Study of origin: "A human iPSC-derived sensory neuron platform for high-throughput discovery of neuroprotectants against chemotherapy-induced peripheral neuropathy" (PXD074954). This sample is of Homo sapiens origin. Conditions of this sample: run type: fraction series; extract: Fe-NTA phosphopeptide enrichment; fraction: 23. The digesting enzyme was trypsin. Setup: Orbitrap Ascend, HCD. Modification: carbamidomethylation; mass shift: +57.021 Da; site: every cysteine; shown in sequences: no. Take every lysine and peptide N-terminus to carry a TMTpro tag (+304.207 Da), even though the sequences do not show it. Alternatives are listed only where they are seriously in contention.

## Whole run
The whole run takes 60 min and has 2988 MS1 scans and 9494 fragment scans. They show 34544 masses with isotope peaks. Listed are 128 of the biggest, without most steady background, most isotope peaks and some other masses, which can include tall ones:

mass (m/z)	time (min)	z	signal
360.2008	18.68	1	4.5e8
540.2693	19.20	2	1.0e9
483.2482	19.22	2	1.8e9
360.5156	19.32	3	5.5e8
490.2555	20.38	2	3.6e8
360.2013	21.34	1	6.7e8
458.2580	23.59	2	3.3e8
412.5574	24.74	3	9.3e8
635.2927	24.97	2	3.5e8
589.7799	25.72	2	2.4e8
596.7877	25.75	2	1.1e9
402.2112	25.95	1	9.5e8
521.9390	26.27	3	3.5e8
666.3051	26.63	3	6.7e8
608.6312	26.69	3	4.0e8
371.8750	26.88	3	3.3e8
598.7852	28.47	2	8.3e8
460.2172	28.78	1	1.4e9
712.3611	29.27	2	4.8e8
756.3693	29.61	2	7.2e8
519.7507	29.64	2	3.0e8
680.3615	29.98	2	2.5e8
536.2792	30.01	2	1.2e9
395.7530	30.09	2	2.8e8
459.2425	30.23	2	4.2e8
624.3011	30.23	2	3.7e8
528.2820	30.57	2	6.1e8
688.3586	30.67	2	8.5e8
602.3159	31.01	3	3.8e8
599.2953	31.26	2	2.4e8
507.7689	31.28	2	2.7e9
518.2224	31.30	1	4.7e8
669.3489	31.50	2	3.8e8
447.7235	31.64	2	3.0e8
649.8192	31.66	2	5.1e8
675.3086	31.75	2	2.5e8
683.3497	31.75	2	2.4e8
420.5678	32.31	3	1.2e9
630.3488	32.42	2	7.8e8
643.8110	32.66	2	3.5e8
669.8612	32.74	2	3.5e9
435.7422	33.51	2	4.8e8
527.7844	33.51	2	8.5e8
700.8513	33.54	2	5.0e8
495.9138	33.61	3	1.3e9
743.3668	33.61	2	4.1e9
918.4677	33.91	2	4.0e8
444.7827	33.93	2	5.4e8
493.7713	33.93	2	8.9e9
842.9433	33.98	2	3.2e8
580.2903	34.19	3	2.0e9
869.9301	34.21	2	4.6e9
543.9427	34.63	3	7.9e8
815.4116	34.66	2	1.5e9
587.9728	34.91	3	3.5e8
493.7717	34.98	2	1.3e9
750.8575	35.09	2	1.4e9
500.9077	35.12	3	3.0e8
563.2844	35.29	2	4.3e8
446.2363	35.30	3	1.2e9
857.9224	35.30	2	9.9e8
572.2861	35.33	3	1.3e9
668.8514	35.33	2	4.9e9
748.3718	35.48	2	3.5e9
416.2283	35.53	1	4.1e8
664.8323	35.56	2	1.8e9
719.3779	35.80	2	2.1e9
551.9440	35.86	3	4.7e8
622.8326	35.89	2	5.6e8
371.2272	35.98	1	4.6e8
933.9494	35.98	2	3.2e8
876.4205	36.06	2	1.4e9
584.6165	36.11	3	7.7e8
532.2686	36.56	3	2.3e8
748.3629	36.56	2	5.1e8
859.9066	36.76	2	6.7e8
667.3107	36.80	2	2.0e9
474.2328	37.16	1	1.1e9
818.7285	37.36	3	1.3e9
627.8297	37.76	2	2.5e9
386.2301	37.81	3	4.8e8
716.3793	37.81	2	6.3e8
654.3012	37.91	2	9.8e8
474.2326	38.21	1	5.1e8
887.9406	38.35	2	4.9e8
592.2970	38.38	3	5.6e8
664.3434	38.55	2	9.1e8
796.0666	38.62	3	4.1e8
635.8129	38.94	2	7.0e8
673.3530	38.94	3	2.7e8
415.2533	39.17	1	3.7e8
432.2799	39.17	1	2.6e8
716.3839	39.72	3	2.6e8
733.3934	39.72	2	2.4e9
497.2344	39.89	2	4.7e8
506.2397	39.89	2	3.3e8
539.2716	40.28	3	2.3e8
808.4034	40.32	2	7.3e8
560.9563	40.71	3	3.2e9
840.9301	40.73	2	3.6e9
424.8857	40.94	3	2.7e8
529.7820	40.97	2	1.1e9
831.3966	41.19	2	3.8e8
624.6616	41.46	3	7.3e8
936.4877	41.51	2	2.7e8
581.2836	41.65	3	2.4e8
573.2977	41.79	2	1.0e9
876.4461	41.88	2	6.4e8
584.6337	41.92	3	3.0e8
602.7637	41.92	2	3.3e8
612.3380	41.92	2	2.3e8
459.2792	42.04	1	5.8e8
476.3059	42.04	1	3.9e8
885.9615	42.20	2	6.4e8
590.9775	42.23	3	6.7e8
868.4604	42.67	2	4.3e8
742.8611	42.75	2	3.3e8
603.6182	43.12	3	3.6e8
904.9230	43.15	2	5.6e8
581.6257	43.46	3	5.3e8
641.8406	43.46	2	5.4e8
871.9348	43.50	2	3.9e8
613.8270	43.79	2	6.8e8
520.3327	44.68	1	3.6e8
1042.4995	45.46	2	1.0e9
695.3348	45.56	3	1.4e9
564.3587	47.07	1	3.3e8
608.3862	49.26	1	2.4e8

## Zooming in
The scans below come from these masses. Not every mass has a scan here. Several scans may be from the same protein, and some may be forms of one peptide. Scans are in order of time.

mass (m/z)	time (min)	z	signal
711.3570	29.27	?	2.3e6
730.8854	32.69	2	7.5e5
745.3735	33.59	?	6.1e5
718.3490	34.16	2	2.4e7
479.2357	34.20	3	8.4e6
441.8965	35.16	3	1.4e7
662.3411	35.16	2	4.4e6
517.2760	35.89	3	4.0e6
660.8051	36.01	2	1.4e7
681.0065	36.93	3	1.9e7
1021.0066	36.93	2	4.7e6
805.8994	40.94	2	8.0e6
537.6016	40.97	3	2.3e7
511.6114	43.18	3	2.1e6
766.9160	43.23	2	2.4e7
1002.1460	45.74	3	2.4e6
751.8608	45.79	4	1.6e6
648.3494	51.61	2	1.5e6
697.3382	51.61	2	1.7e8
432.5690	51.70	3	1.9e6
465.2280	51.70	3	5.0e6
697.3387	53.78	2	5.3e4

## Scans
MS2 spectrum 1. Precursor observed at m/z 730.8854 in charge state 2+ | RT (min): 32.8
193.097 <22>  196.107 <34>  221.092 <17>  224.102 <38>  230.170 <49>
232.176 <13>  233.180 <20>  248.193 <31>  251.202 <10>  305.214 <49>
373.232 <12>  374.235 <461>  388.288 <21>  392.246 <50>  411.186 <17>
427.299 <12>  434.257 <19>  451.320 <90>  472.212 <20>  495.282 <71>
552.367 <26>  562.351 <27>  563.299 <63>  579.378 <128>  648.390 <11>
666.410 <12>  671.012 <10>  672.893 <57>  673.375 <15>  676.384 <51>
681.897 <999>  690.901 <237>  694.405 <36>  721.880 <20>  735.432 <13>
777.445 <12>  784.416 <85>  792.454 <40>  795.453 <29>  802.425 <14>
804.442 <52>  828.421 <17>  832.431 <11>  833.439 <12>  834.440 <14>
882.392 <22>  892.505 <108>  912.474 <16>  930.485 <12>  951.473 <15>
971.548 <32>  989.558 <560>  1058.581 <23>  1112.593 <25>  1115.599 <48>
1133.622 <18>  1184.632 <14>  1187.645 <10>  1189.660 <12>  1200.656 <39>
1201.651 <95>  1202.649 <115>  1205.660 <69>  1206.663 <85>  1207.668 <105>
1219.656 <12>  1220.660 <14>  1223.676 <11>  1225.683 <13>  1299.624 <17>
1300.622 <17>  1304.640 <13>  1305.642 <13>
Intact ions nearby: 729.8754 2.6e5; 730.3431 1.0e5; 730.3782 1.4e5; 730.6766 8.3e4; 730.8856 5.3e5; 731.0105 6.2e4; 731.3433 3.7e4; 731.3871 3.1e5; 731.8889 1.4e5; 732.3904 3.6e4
Annotation: y(1) +K at 451.32, y(2) +Q at 579.38, y(3) +D at 694.41, y(4) +T at 795.45, y(5) +P at 892.51, y(6) +P at 989.56, y(6)++ at 495.28, b(1) +S(+79.97) at 472.21, b(5) at 882.39, y(2)-NH3 at 562.35, y(4)-H2O at 777.45, y(6)-H2O at 971.55, b(5)-H3PO4 at 784.42, b(6)-H3PO4 at 912.47, precursor-H3PO4++ at 681.90, precursor-H2O++ at 721.88, int PPTD at 411.19, whole tag at 305.21
Matches:
- S(+79.97)PPTDQK (near certain, 99%)

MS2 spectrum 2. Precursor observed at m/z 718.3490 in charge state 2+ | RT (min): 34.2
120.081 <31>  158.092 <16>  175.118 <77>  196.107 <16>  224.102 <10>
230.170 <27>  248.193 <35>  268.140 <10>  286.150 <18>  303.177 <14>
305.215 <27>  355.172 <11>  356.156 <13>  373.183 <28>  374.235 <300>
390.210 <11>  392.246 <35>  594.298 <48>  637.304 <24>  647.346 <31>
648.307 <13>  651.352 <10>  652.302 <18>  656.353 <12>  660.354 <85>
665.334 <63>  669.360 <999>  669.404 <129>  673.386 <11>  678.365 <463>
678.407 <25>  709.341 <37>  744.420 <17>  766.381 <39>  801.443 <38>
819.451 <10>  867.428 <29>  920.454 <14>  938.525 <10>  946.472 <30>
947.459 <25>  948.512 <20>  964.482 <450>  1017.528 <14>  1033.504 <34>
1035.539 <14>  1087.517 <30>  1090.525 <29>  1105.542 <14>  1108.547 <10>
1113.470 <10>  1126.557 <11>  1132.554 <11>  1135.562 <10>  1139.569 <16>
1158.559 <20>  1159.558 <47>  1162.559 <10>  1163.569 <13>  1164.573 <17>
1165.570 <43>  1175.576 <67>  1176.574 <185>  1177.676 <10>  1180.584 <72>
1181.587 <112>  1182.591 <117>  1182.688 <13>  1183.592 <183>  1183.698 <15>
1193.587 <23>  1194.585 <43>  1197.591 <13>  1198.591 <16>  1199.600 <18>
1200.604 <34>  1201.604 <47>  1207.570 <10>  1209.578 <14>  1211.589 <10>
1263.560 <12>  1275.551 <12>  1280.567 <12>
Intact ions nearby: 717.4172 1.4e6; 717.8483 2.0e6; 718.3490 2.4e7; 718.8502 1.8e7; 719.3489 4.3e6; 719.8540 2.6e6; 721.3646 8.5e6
Annotation: y(1) +R at 175.12, y(2) +Q at 303.18, y(3) +S at 390.21, y(5) +GF at 594.30, y(6) +A at 665.33, y(7) +T at 766.38, y(8) +T at 867.43, y(9) +P at 964.48, y(1)-NH3 at 158.09, y(2)-NH3 at 286.15, y(3)-NH3 at 373.18, y(6)-NH3 at 648.31, y(9)-H2O at 946.47, y(9)-NH3 at 947.46, b(3)-H2O at 652.30, b(4)-H3PO4 at 673.39, b(5)-H3PO4 at 744.42, b(6)-H3PO4 at 801.44, b(7)-H3PO4 at 948.51, b(8)-H3PO4 at 1035.54, precursor-H3PO4++ at 669.36, precursor-H2O++ at 709.34, imm(F) at 120.08, whole tag at 305.22
Matches:
- S(+79.97)PTTAGFSQR (near certain, 99%)

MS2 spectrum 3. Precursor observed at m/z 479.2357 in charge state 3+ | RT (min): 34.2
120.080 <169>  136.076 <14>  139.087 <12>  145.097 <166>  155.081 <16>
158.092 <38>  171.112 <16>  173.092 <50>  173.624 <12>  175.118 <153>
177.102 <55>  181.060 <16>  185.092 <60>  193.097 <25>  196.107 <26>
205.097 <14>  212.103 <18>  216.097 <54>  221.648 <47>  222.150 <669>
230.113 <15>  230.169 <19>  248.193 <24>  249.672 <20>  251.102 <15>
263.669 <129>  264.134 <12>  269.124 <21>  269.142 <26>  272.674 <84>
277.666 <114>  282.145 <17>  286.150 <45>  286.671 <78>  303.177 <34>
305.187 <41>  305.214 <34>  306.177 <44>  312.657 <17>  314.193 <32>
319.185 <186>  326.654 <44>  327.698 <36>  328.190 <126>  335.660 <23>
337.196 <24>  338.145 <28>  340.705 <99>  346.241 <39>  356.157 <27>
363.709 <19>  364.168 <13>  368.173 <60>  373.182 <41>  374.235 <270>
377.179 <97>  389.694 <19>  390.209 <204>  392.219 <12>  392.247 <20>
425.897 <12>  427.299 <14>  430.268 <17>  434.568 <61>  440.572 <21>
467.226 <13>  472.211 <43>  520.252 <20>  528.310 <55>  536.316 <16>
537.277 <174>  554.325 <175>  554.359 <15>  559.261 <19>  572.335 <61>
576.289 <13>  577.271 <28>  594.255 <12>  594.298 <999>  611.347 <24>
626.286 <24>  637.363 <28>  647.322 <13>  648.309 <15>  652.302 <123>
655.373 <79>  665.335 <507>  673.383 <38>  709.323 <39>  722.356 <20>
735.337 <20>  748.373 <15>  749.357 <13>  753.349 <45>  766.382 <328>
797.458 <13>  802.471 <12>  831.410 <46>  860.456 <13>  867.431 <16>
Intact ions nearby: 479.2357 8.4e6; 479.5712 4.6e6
The same neutral mass as scan 2, at another charge and at about the same time. Recurring here: scan 2's y(1), y(2), y(3), y(5), y(6), y(7) and y(8).
Annotation: y(1) +R at 175.12, y(2) +Q at 303.18, y(3) +S at 390.21, y(4) +F at 537.28, y(4)++ at 269.14, y(5) +G at 594.30, y(6) +A at 665.34, y(7) +T at 766.38, y(8) +T at 867.43, b(1) +S(+79.97) at 472.21, y(1)-NH3 at 158.09, y(2)-NH3 at 286.15, y(3)-NH3 at 373.18, y(4)-NH3 at 520.25, y(5)-H2O at 576.29, y(5)-NH3 at 577.27, y(6)-H2O at 647.32, y(6)-NH3 at 648.31, y(7)-H2O at 748.37, y(7)-NH3 at 749.36, b(3)-H3PO4 at 572.34, b(3)-H2O at 652.30, b(4)-H3PO4 at 673.38, b(4)-H2O at 753.35, int TA-CO at 145.10, int TA-H2O at 155.08, int TA at 173.09, int GF-CO at 177.10, int GF at 205.10, int TAG-H2O at 212.10, int SQ at 216.10, int TAG at 230.11, int TAGF at 377.18, imm(F) at 120.08, whole tag at 305.21
Matches:
- S(+79.97)PTTAGFSQR (near certain, 99%)

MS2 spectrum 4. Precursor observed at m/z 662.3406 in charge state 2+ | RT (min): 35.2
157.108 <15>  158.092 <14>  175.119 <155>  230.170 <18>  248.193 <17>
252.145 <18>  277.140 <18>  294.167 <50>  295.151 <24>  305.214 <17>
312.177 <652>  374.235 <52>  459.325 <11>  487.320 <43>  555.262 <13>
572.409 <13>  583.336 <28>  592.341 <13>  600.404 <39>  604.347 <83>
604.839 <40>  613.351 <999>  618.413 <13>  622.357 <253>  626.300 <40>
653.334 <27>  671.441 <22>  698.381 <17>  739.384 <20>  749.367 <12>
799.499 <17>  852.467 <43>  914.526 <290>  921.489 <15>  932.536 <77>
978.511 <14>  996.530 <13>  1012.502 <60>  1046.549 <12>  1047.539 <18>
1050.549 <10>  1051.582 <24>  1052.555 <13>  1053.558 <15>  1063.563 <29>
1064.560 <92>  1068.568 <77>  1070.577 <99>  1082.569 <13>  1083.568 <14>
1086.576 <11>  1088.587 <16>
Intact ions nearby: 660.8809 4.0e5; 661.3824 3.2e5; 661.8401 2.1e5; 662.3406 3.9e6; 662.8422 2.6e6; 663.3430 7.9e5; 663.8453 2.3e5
Annotation: y(1) +R at 175.12, y(2) +H at 312.18, y(4) +QD at 555.26, y(5) +A at 626.30, y(6) +I at 739.38, y(7) +L at 852.47, b(3) +S(+79.97)LI at 698.38, b(6) +AQD at 1012.50, y(1)-H2O at 157.11, y(1)-NH3 at 158.09, y(2)-H2O at 294.17, y(2)-NH3 at 295.15, b(2)-H3PO4 at 487.32, b(3)-H3PO4 at 600.40, b(4)-H3PO4 at 671.44, b(5)-H3PO4 at 799.50, b(6)-H3PO4 at 914.53, b(7)-H3PO4 at 1051.58, precursor-H3PO4++ at 613.35, precursor-H2O++ at 653.33, whole tag at 305.21
Matches:
- S(+79.97)LIAQDHR (near certain, 99%)

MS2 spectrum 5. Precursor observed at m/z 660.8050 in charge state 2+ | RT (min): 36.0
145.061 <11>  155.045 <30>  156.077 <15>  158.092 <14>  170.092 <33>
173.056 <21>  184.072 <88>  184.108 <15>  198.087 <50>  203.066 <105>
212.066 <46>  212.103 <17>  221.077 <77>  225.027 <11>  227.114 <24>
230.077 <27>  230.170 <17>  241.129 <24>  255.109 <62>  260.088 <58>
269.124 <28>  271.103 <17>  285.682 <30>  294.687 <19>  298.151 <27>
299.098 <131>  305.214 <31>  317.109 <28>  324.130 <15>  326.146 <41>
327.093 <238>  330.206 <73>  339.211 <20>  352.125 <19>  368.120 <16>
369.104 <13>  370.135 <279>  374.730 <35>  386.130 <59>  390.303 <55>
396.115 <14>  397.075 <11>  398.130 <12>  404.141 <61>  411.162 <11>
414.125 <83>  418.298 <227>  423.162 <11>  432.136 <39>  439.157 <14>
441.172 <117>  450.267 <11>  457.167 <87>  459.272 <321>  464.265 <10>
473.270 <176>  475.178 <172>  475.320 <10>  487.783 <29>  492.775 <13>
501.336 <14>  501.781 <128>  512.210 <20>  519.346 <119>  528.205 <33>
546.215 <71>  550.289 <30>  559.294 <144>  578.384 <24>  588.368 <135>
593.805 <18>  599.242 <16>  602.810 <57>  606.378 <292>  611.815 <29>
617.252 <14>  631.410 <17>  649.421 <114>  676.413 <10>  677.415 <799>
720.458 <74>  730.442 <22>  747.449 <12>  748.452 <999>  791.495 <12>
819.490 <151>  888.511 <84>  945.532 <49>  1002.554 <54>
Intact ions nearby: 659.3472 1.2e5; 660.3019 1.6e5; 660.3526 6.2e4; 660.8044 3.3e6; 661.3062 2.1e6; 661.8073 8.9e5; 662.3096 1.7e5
Annotation: y(2) +DS at 221.08, b(1) +I at 418.30, b(2) +T at 519.35, b(3) +S at 606.38, b(4) +A at 677.42, b(5) +A at 748.45, b(6) +A at 819.49, y(2)-H2O at 203.07, y(3)-H2O at 260.09, y(4)-H2O at 317.11, y(5)-H3PO4 at 404.14, y(6)-H3PO4 at 475.18, y(7)-H3PO4 at 546.22, y(8)-H3PO4 at 617.25, b(2)-H2O at 501.34, b(3)-H2O at 588.37, b(5)-H2O at 730.44, b(7)-H3PO4 at 888.51, b(8)-H3PO4 at 945.53, b(9)-H3PO4 at 1002.55, a(1) at 390.30, a(3) at 578.38, a(4) at 649.42, a(5) at 720.46, a(6) at 791.50, precursor-H3PO4++ at 611.82, int GD-CO at 145.06, int GD at 173.06, int S(+79.97)G at 225.03, int GGD at 230.08, int S(+79.97)GGD at 397.08, whole tag at 305.21
Matches:
- ITSAAAS(+79.97)GGDS (near certain, 99%)

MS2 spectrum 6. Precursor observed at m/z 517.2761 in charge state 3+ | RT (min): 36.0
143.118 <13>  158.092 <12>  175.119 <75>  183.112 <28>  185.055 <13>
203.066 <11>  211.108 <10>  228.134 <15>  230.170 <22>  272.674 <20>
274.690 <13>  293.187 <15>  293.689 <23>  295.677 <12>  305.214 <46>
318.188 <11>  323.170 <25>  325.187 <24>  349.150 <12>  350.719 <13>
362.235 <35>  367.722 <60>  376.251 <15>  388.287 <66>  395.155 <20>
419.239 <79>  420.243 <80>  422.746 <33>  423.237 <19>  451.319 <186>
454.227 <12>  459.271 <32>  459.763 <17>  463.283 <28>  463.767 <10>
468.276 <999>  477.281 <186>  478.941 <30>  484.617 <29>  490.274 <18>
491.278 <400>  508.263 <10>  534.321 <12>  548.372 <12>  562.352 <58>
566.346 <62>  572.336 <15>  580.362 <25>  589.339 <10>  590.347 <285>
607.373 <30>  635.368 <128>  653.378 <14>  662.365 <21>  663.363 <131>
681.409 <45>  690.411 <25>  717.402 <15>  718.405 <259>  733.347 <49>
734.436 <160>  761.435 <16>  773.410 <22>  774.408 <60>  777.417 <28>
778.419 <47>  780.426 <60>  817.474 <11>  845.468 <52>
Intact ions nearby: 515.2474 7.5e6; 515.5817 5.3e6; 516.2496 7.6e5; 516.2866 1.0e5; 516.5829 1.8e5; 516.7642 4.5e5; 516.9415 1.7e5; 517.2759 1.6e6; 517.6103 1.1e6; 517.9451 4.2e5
Annotation: y(1) +K at 451.32, y(2) +D at 566.35, y(3) +S(+79.97) at 733.35, b(1) +G at 362.24, b(2) +E at 491.28, b(3) +V at 590.35, b(4) +Q at 718.41, b(5) +V at 817.47, y(3)-H3PO4 at 635.37, y(3)-H3PO4++ at 318.19, y(4)-H3PO4 at 734.44, y(4)-H3PO4++ at 367.72, b(3)-H2O at 572.34, a(2) at 463.28, a(3) at 562.35, a(4) at 690.41, precursor-H3PO4+++ at 484.62, int VQ at 228.13, whole tag at 305.21
Matches:
- GEVQVS(+79.97)DK (near certain, 99%)

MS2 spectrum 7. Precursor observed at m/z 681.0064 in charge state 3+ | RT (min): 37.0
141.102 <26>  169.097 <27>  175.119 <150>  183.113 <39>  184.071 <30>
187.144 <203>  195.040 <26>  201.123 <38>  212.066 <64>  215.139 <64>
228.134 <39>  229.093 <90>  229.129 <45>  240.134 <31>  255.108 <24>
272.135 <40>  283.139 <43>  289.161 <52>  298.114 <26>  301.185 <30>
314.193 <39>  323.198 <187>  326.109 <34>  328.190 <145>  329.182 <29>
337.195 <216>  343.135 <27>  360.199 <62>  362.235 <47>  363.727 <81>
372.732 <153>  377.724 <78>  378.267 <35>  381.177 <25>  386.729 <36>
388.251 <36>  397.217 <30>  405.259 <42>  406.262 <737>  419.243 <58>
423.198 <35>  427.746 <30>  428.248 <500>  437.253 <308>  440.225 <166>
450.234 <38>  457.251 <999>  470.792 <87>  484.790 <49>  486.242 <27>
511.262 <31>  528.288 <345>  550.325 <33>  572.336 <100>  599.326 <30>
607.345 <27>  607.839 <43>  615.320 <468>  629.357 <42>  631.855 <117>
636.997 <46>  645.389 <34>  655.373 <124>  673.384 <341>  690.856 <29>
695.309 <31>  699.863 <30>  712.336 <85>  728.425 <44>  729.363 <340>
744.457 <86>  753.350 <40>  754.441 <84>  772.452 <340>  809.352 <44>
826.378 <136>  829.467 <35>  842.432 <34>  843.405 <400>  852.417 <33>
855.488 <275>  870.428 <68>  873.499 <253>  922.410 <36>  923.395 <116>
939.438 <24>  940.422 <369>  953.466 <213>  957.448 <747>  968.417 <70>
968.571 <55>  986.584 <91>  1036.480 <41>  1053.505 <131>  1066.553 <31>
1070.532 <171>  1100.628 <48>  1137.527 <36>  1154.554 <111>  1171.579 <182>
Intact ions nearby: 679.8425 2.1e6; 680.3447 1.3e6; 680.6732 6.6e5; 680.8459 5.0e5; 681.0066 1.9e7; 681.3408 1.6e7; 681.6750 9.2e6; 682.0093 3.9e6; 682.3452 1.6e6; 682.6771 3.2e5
Annotation: y(1) +R at 175.12, y(2) +N at 289.16, y(3) +A at 360.20, y(4) +P at 457.25, y(4)++ at 229.13, y(5) +A at 528.29, y(6) +S at 615.32, y(7) +N at 729.36, y(8) +N at 843.41, y(9) +N at 957.45, y(10) +L at 1070.53, y(11) +T at 1171.58, b(1) +T at 406.26, b(5) at 870.43, y(2)-NH3 at 272.14, y(4)-NH3 at 440.23, y(5)-NH3 at 511.26, y(7)-NH3 at 712.34, y(8)-NH3 at 826.38, y(9)-H2O at 939.44, y(9)-NH3 at 940.42, y(10)-NH3 at 1053.51, y(11)-NH3 at 1154.55, b(3)-H3PO4 at 572.34, b(4)-H3PO4 at 673.38, b(4)-H2O at 753.35, b(5)-H3PO4 at 772.45, b(5)-H2O at 852.42, b(6)-H3PO4 at 873.50, b(6)-H2O at 953.47, b(7)-H3PO4 at 986.58, b(7)-H2O at 1066.55, b(8)-H3PO4 at 1100.63, a(1) at 378.27, a(5) at 842.43, int AP-CO at 141.10, int AP at 169.10, int TV-H2O at 183.11, int TL-CO at 187.14, int TV at 201.12, int TL at 215.14, int LN at 228.13, int NN at 229.09, int APA at 240.13, int PAN at 283.14, int TLN at 329.18, int NNN at 343.14, int VTLN at 428.25
Matches:
- TPS(+79.97)TVTLNNNSAPANR (very likely, 90%)

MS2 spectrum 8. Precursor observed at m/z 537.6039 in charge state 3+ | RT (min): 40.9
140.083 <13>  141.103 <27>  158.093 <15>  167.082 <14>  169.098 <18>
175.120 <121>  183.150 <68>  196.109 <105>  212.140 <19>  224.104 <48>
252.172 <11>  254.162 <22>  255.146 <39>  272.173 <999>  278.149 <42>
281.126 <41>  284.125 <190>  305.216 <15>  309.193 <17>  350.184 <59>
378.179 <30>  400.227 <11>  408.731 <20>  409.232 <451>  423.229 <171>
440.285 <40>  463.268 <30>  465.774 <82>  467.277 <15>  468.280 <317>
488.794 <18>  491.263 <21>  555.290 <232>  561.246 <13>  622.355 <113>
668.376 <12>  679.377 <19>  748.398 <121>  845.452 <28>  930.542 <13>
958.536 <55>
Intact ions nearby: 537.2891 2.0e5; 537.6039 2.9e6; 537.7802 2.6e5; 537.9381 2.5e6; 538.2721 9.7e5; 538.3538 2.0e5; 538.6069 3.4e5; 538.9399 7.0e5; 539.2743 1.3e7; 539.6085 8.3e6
Annotation: y(1) +R at 175.12, y(2) +P at 272.17, y(5) +PAD at 555.29, y(5)++ at 278.15, y(6) +I at 668.38, b(1) +Y at 468.28, b(3) +PG at 622.36, b(4) +G at 679.38, y(1)-NH3 at 158.09, y(2)-H2O at 254.16, y(2)-NH3 at 255.15, b(5)-H3PO4 at 748.40, b(6)-H3PO4 at 845.45, b(7)-H3PO4 at 958.54, a(1) at 440.29, int PA-CO at 141.10, int PA at 169.10, int PAD at 284.13, whole tag at 305.22
Matches:
- YPGGS(+79.97)PIPADPR (near certain, 99%)

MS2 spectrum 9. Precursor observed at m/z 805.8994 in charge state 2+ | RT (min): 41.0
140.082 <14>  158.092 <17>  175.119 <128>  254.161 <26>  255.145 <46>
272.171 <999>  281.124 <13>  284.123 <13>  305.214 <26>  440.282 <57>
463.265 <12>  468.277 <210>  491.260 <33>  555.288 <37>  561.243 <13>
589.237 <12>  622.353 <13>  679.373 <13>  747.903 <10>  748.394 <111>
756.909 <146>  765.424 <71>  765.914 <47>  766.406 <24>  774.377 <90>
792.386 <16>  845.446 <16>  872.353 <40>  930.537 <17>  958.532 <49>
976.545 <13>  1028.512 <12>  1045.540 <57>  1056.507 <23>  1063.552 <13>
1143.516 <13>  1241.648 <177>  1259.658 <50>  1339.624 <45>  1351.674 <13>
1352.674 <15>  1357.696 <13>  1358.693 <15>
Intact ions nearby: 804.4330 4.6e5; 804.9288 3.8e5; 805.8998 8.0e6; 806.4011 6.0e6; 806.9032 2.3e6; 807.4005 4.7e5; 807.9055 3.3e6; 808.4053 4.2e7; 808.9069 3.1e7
Same neutral mass as scan 8, in a different charge state and at about the same time. Recurring here: scan 8's b(1), b(3), b(4), y(1), y(2) and y(5).
Annotation: y(1) +R at 175.12, y(2) +P at 272.17, y(5) +PAD at 555.29, y(7) +PI at 765.42, y(11) at 1143.52, b(1) +Y at 468.28, b(3) +PG at 622.35, b(4) +G at 679.37, b(7) +S(+79.97)PI at 1056.51, b(10) +PAD at 1339.62, y(1)-NH3 at 158.09, y(2)-H2O at 254.16, y(2)-NH3 at 255.15, y(11)-H3PO4 at 1045.54, b(5)-H3PO4 at 748.39, b(6)-H3PO4 at 845.45, b(7)-H3PO4 at 958.53, b(10)-H3PO4 at 1241.65, a(1) at 440.28, a(7) at 1028.51, precursor-H3PO4++ at 756.91, int PAD at 284.12, int PGGS(+79.97)PI at 589.24, whole tag at 305.21
Matches:
- YPGGS(+79.97)PIPADPR (near certain, 99%)

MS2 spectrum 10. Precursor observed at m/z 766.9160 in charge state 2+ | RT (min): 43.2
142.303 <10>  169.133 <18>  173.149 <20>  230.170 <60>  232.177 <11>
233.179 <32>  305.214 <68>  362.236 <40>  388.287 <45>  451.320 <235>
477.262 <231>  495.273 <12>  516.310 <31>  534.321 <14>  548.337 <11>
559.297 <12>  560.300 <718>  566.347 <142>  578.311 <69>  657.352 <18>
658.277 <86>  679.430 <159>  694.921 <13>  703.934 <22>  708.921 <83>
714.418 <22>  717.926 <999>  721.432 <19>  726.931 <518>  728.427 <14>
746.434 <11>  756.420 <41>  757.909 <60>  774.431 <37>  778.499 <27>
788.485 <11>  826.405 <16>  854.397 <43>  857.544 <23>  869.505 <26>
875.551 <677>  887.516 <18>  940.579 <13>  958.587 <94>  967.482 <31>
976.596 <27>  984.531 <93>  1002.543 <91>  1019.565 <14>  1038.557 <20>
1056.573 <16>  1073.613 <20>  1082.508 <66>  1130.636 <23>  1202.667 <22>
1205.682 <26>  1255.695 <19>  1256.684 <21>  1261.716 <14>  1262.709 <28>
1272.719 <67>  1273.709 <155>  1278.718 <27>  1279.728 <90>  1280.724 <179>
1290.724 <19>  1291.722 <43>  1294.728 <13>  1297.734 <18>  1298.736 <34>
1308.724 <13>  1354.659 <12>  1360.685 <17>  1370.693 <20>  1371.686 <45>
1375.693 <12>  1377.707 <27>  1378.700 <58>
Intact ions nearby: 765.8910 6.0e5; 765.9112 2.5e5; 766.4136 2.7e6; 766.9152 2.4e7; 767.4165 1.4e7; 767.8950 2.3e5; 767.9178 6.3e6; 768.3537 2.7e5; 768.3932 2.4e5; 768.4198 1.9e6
Annotation: y(1) +K at 451.32, y(2) +D at 566.35, y(3) +L at 679.43, y(4) +V at 778.50, y(5) +P at 875.55, y(6) +T(+79.97) at 1056.57, b(1) +G at 362.24, b(2) +D at 477.26, b(3) +T(+79.97) at 658.28, b(5) +PV at 854.40, b(6) +L at 967.48, b(7) +D at 1082.51, y(2)-H2O at 548.34, y(5)-H2O at 857.54, y(6)-H3PO4 at 958.59, y(6)-H2O at 1038.56, y(7)-H3PO4 at 1073.61, b(3)-H3PO4 at 560.30, b(4)-H3PO4 at 657.35, b(5)-H3PO4 at 756.42, b(6)-H3PO4 at 869.51, b(7)-H3PO4 at 984.53, a(5) at 826.41, precursor-H3PO4++ at 717.93, precursor-H2O++ at 757.91, whole tag at 305.21
Matches:
- GDT(+79.97)PVLDK (near certain, 99%)

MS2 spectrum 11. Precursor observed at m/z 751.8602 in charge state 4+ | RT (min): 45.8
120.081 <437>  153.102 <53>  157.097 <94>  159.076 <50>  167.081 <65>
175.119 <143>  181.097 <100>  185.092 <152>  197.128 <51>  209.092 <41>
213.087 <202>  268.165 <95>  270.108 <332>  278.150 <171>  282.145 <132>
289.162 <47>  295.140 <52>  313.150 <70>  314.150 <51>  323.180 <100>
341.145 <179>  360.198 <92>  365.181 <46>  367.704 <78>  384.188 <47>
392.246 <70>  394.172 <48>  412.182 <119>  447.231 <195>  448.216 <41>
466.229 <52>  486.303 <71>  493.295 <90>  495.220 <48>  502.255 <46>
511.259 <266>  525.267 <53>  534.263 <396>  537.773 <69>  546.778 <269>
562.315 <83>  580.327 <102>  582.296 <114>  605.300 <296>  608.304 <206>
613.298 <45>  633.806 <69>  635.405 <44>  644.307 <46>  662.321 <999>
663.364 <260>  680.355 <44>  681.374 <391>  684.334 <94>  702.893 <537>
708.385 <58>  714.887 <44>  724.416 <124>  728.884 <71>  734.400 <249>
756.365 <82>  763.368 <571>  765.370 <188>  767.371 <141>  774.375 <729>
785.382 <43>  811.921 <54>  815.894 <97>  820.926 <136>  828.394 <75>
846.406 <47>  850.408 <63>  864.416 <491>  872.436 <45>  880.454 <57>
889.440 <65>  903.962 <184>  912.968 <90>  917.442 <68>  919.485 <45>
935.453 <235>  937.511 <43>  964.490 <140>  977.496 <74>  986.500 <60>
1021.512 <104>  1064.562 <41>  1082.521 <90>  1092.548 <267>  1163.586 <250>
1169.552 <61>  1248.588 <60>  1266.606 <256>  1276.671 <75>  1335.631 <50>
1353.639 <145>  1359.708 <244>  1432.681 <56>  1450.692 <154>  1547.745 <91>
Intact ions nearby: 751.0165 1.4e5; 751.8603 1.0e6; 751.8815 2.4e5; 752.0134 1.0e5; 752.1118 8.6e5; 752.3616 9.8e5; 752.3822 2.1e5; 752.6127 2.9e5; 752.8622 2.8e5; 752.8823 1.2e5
Annotation: y(1) +R at 175.12, y(2) +N at 289.16, y(3) +A at 360.20, y(4) +S at 447.23, y(5) +S at 534.26, y(6) +A at 605.30, y(7) +G at 662.32, y(8) +T at 763.37, y(9) +T at 864.42, y(10) +A at 935.45, y(11) +F at 1082.52, y(12) +S at 1169.55, y(13) +P at 1266.61, y(13)++ at 633.81, y(14) +S at 1353.64, y(15) +P at 1450.69, y(16) +P at 1547.75, y(16)++ at 774.38, b(1) +S at 392.25, b(2) +T at 493.30, b(3) +S at 580.33, b(4) +T at 681.37, b(7) +APD at 964.49, b(8) +G at 1021.51, b(9) +A at 1092.55, b(10) +A at 1163.59, b(11) +L at 1276.67, y(7)-H2O at 644.31, y(9)-H2O at 846.41, y(10)-H2O at 917.44, y(13)-H2O at 1248.59, y(14)-H2O at 1335.63, y(15)-H2O at 1432.68, y(16)-H2O++ at 765.37, y(17)-H3PO4++ at 815.89, y(18)-H3PO4++ at 872.44, b(3)-H2O at 562.32, b(4)-H2O at 663.36, b(5)-H2O at 734.40, b(12)-H3PO4 at 1359.71, int PS-CO at 157.10, int TG at 159.08, int PS-H2O at 167.08, int PS at 185.09, int PD at 213.09, int PDG at 270.11, int PPS at 282.15, int APDG at 341.15, int PDGAA at 412.18, int PPSPS at 466.23, int PDGAAL at 525.27, int PPSPSF at 613.30, imm(F) at 120.08
Matches:
- STSTAPDGAALT(+79.97)PPSPSFATTGASSANR (near certain, 99%)

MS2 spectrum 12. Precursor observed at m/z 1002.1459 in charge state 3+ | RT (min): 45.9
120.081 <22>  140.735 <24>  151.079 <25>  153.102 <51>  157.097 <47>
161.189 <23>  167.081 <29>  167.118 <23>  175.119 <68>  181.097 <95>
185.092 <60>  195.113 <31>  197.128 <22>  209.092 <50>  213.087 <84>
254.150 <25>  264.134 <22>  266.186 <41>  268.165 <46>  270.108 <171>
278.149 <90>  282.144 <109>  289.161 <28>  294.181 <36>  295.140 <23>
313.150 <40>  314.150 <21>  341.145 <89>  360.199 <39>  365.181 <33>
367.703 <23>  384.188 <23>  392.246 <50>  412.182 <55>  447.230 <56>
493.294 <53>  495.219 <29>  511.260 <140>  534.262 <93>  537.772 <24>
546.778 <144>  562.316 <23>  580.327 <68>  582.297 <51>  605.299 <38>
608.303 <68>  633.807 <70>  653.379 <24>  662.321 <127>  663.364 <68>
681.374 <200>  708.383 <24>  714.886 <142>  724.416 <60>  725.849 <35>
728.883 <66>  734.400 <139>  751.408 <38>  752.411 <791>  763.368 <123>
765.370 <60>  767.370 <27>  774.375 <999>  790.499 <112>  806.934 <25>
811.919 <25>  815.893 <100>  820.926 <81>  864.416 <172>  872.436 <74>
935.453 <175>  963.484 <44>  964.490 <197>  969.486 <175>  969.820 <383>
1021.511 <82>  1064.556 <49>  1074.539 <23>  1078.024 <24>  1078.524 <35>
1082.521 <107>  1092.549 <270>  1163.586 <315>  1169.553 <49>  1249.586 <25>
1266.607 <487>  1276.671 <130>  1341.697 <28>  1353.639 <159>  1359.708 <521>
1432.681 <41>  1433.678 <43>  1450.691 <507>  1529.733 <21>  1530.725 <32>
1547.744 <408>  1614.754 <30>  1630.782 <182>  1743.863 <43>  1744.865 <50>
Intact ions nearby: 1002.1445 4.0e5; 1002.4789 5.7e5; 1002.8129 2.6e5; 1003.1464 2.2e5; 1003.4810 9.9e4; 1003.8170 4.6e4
The same neutral mass as scan 11, in a different charge state and at about the same time. Shared peaks include scan 11's y(11), y(12), y(13), y(13)++, y(14), y(15), y(16) and y(16)++.
Annotation: y(1) +R at 175.12, y(2) +N at 289.16, y(3) +A at 360.20, y(4) +S at 447.23, y(5) +S at 534.26, y(6) +A at 605.30, y(7) +G at 662.32, y(8) +T at 763.37, y(9) +T at 864.42, y(10) +A at 935.45, y(11) +F at 1082.52, y(12) +S at 1169.55, y(13) +P at 1266.61, y(13)++ at 633.81, y(14) +S at 1353.64, y(15) +P at 1450.69, y(15)++ at 725.85, y(16) +P at 1547.74, y(16)++ at 774.38, b(1) +S at 392.25, b(2) +T at 493.29, b(3) +S at 580.33, b(4) +T at 681.37, b(5) +A at 752.41, b(7) +PD at 964.49, b(8) +G at 1021.51, b(9) +A at 1092.55, b(10) +A at 1163.59, b(11) +L at 1276.67, y(13)-NH3 at 1249.59, y(15)-H2O at 1432.68, y(16)-H2O at 1529.73, y(16)-NH3 at 1530.73, y(16)-H2O++ at 765.37, y(17)-H3PO4 at 1630.78, y(17)-H3PO4++ at 815.89, y(18)-H3PO4 at 1743.86, y(18)-H3PO4++ at 872.44, y(23)-H3PO4++ at 1078.02, b(3)-H2O at 562.32, b(4)-H2O at 663.36, b(5)-H2O at 734.40, b(9)-H2O at 1074.54, b(12)-H3PO4 at 1359.71, a(4) at 653.38, a(5) at 724.42, a(9) at 1064.56, precursor-H3PO4+++ at 969.49, int PS-CO at 157.10, int PS-H2O at 167.08, int PP-CO at 167.12, int PS at 185.09, int PP at 195.11, int PD at 213.09, int PPS-H2O at 264.13, int PDG at 270.11, int PPS at 282.14, int APDG at 341.15, int PDGAA at 412.18, imm(F) at 120.08, precursor-H3PO4+++ 13C at 969.82, y(23)-H3PO4++ 13C at 1078.52, y(15)-H2O 13C at 1433.68, y(18)-H3PO4 13C at 1744.87
Matches:
- STSTAPDGAALT(+79.97)PPSPSFATTGASSANR (near certain, 99%)

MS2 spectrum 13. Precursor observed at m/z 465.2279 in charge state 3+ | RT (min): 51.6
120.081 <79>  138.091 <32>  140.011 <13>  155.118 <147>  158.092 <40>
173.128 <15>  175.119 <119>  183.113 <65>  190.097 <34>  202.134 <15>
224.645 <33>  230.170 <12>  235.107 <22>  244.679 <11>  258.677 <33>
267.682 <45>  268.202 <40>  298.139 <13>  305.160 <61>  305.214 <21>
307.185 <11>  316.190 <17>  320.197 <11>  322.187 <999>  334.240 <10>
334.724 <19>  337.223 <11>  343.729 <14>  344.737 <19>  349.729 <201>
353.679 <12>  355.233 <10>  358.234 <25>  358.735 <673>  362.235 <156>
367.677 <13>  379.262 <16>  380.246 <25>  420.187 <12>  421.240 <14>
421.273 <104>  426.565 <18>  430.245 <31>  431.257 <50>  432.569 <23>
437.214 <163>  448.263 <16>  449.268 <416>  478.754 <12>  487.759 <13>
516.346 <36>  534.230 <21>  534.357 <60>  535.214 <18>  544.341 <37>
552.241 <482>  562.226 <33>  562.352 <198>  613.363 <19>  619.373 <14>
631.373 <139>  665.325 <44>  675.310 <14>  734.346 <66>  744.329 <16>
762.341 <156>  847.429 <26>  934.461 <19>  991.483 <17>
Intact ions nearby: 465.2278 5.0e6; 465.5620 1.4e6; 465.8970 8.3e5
Annotation: y(1) +R at 175.12, y(2) +F at 322.19, y(3) +D at 437.21, y(4) +D at 552.24, y(5) +L at 665.33, b(1) +G at 362.24, b(2) +S at 449.27, b(3) +L at 562.35, y(1)-NH3 at 158.09, y(2)-NH3 at 305.16, y(3)-NH3 at 420.19, y(4)-H2O at 534.23, y(4)-NH3 at 535.21, y(6)-H3PO4 at 734.35, y(6)-H3PO4++ at 367.68, y(7)-H3PO4 at 847.43, y(8)-H3PO4 at 934.46, b(2)-H2O at 431.26, b(3)-H2O at 544.34, b(4)-H3PO4 at 631.37, a(1) at 334.24, a(2) at 421.27, a(3) at 534.36, precursor-H3PO4+++ at 432.57, imm(F) at 120.08, whole tag at 305.21
Matches:
- GSLS(+79.97)LDDFR (near certain, 99%)

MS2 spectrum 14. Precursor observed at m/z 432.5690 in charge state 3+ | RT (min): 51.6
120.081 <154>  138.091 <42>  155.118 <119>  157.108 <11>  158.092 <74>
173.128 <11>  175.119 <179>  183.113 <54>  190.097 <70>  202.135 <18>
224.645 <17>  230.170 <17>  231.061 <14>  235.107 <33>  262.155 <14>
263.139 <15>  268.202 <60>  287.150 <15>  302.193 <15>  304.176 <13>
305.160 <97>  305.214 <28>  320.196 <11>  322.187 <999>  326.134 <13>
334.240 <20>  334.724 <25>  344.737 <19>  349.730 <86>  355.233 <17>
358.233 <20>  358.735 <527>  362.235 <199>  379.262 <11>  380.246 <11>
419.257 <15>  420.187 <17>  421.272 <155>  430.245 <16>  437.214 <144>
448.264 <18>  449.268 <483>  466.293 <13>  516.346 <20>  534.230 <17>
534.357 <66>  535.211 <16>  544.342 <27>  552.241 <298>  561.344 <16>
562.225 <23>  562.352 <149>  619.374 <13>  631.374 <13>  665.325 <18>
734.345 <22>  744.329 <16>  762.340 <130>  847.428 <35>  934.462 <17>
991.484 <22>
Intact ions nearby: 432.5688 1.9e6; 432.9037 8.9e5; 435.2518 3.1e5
Compared with scan 13, the neutral mass is about 97.98 Da lighter. Recurring here: scan 13's b(1), b(2), b(3), y(1), y(2), y(3), y(4) and y(5).
Annotation: y(1) +R at 175.12, y(2) +F at 322.19, y(3) +D at 437.21, y(4) +D at 552.24, y(5) +L at 665.33, y(6) +S(-18.01) at 734.35, y(7) +L at 847.43, y(8) +S at 934.46, b(1) +G at 362.24, b(2) +S at 449.27, b(3) +L at 562.35, b(4) +S(-18.01) at 631.37, y(1)-H2O at 157.11, y(1)-NH3 at 158.09, y(2)-H2O at 304.18, y(2)-NH3 at 305.16, y(3)-NH3 at 420.19, y(4)-H2O at 534.23, y(4)-NH3 at 535.21, b(3)-H2O at 544.34, a(1) at 334.24, a(2) at 421.27, a(3) at 534.36, int LS(-18.01)-CO at 155.12, int LS(-18.01) at 183.11, int DD at 231.06, imm(F) at 120.08, whole tag at 305.21
Matches:
- GSLS(-18.01)LDDFR (very likely, 90%)

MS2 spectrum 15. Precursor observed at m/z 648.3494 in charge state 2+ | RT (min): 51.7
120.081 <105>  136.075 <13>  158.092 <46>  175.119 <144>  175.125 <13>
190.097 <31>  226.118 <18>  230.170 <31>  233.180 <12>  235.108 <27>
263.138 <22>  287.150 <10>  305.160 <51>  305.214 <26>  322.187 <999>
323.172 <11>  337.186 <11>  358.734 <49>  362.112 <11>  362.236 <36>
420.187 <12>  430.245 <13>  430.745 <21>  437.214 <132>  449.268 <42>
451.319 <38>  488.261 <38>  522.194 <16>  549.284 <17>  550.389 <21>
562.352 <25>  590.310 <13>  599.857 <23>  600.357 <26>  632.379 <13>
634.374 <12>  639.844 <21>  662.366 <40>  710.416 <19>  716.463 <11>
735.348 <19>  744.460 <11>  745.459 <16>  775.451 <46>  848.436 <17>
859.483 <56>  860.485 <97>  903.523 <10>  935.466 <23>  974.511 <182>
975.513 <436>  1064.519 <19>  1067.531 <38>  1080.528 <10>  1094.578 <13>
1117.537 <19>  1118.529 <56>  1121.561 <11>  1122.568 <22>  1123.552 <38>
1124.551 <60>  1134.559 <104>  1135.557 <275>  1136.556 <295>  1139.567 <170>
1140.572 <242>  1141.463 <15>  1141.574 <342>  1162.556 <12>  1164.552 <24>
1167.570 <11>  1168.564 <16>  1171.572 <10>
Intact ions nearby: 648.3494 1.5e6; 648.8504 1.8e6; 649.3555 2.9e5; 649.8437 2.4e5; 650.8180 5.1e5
Same neutral mass as scan 14, in a different charge state and at about the same time. The peaks in common include that scan's b(1), b(2), b(3), y(1), y(2) and y(3).
Annotation: y(1) +R at 175.12, y(2) +F at 322.19, y(3) +D at 437.21, b(1) +G at 362.24, b(2) +S at 449.27, b(3) +L at 562.35, b(5) +S(-18.01)L at 744.46, b(6) +D at 859.48, b(7) +D at 974.51, y(1)-NH3 at 158.09, y(2)-NH3 at 305.16, y(3)-NH3 at 420.19, a(5) at 716.46, imm(F) at 120.08, whole tag at 305.21
Matches:
- GSLS(-18.01)LDDFR (very likely, 85%)

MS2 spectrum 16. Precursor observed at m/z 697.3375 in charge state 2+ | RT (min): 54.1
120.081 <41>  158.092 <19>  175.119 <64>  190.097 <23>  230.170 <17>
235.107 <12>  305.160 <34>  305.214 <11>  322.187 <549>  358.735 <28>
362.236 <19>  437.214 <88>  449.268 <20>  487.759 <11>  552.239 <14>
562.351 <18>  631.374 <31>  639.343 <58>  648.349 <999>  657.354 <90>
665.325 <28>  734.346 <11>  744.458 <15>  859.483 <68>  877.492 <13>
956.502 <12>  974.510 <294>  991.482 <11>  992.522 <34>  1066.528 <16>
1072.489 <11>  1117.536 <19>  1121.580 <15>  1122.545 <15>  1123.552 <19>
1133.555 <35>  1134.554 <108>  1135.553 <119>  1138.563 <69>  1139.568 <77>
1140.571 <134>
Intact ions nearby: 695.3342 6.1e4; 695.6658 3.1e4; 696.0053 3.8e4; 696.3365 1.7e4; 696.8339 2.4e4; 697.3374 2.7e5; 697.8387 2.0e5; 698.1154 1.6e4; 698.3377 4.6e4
Same neutral mass as scan 13, in a different charge state, but 2 min later. The peaks in common include that scan's b(1), b(2), b(3), y(1), y(2), y(3), y(4) and y(5).
Annotation: y(1) +R at 175.12, y(2) +F at 322.19, y(3) +D at 437.21, y(4) +D at 552.24, y(5) +L at 665.33, b(1) +G at 362.24, b(2) +S at 449.27, b(3) +L at 562.35, b(7) at 1072.49, y(1)-NH3 at 158.09, y(2)-NH3 at 305.16, y(6)-H3PO4 at 734.35, b(4)-H3PO4 at 631.37, b(5)-H3PO4 at 744.46, b(6)-H3PO4 at 859.48, b(7)-H3PO4 at 974.51, b(8)-H3PO4 at 1121.58, precursor-H3PO4++ at 648.35, imm(F) at 120.08, whole tag at 305.21
Matches:
- GSLS(+79.97)LDDFR (near certain, 99%)

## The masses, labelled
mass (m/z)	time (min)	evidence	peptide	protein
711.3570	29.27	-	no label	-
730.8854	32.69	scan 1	S(+79.97)PPTDQK	KIAA1671
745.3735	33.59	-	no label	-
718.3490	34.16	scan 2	S(+79.97)PTTAGFSQR	MAPK8IP3
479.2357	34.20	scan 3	S(+79.97)PTTAGFSQR	MAPK8IP3
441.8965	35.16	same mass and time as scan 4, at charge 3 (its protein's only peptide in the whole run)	S(+79.97)LIAQDHR	ARHGEF10 (rests on one peptide)
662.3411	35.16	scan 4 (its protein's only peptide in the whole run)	S(+79.97)LIAQDHR	ARHGEF10 (rests on one peptide)
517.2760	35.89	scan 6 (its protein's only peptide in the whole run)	GEVQVS(+79.97)DK	SBDS (rests on one peptide)
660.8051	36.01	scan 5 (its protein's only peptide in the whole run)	ITSAAAS(+79.97)GGDS	GRAMD4 (rests on one peptide)
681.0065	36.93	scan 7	TPS(+79.97)TVTLNNNSAPANR	KIDINS220
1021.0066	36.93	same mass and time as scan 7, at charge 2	TPS(+79.97)TVTLNNNSAPANR	KIDINS220
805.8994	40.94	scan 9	YPGGS(+79.97)PIPADPR	KIAA1671
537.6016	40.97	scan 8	YPGGS(+79.97)PIPADPR	KIAA1671
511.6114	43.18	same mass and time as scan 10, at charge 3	GDT(+79.97)PVLDK	MAPK8IP3
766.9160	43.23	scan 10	GDT(+79.97)PVLDK	MAPK8IP3
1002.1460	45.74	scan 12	STSTAPDGAALT(+79.97)PPSPSFATTGASSANR	NFIX
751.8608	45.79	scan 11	STSTAPDGAALT(+79.97)PPSPSFATTGASSANR	NFIX
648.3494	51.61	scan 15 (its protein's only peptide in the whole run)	GSLS(-18.01)LDDFR	SNX14 (rests on one peptide)
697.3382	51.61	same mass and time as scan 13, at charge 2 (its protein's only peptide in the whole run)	GSLS(+79.97)LDDFR	SNX14 (rests on one peptide)
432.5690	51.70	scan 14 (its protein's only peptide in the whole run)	GSLS(-18.01)LDDFR	SNX14 (rests on one peptide)
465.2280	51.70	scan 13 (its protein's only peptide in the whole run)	GSLS(+79.97)LDDFR	SNX14 (rests on one peptide)
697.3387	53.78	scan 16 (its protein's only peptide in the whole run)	GSLS(+79.97)LDDFR	SNX14 (rests on one peptide)

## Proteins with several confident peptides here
- Scans 1, 8 and 9: 2 peptides of Uncharacterized protein KIAA1671 (KIAA1671, Q9BY89). These scans cover residues 1308-1319 and 1366-1372 of its 1806 residues.
- Scans 2, 3 and 10: 2 peptides of C-Jun-amino-terminal kinase-interacting protein 3 (MAPK8IP3, Q9UPT6). These scans cover residues 602-611 and 866-873 of its 1336 residues.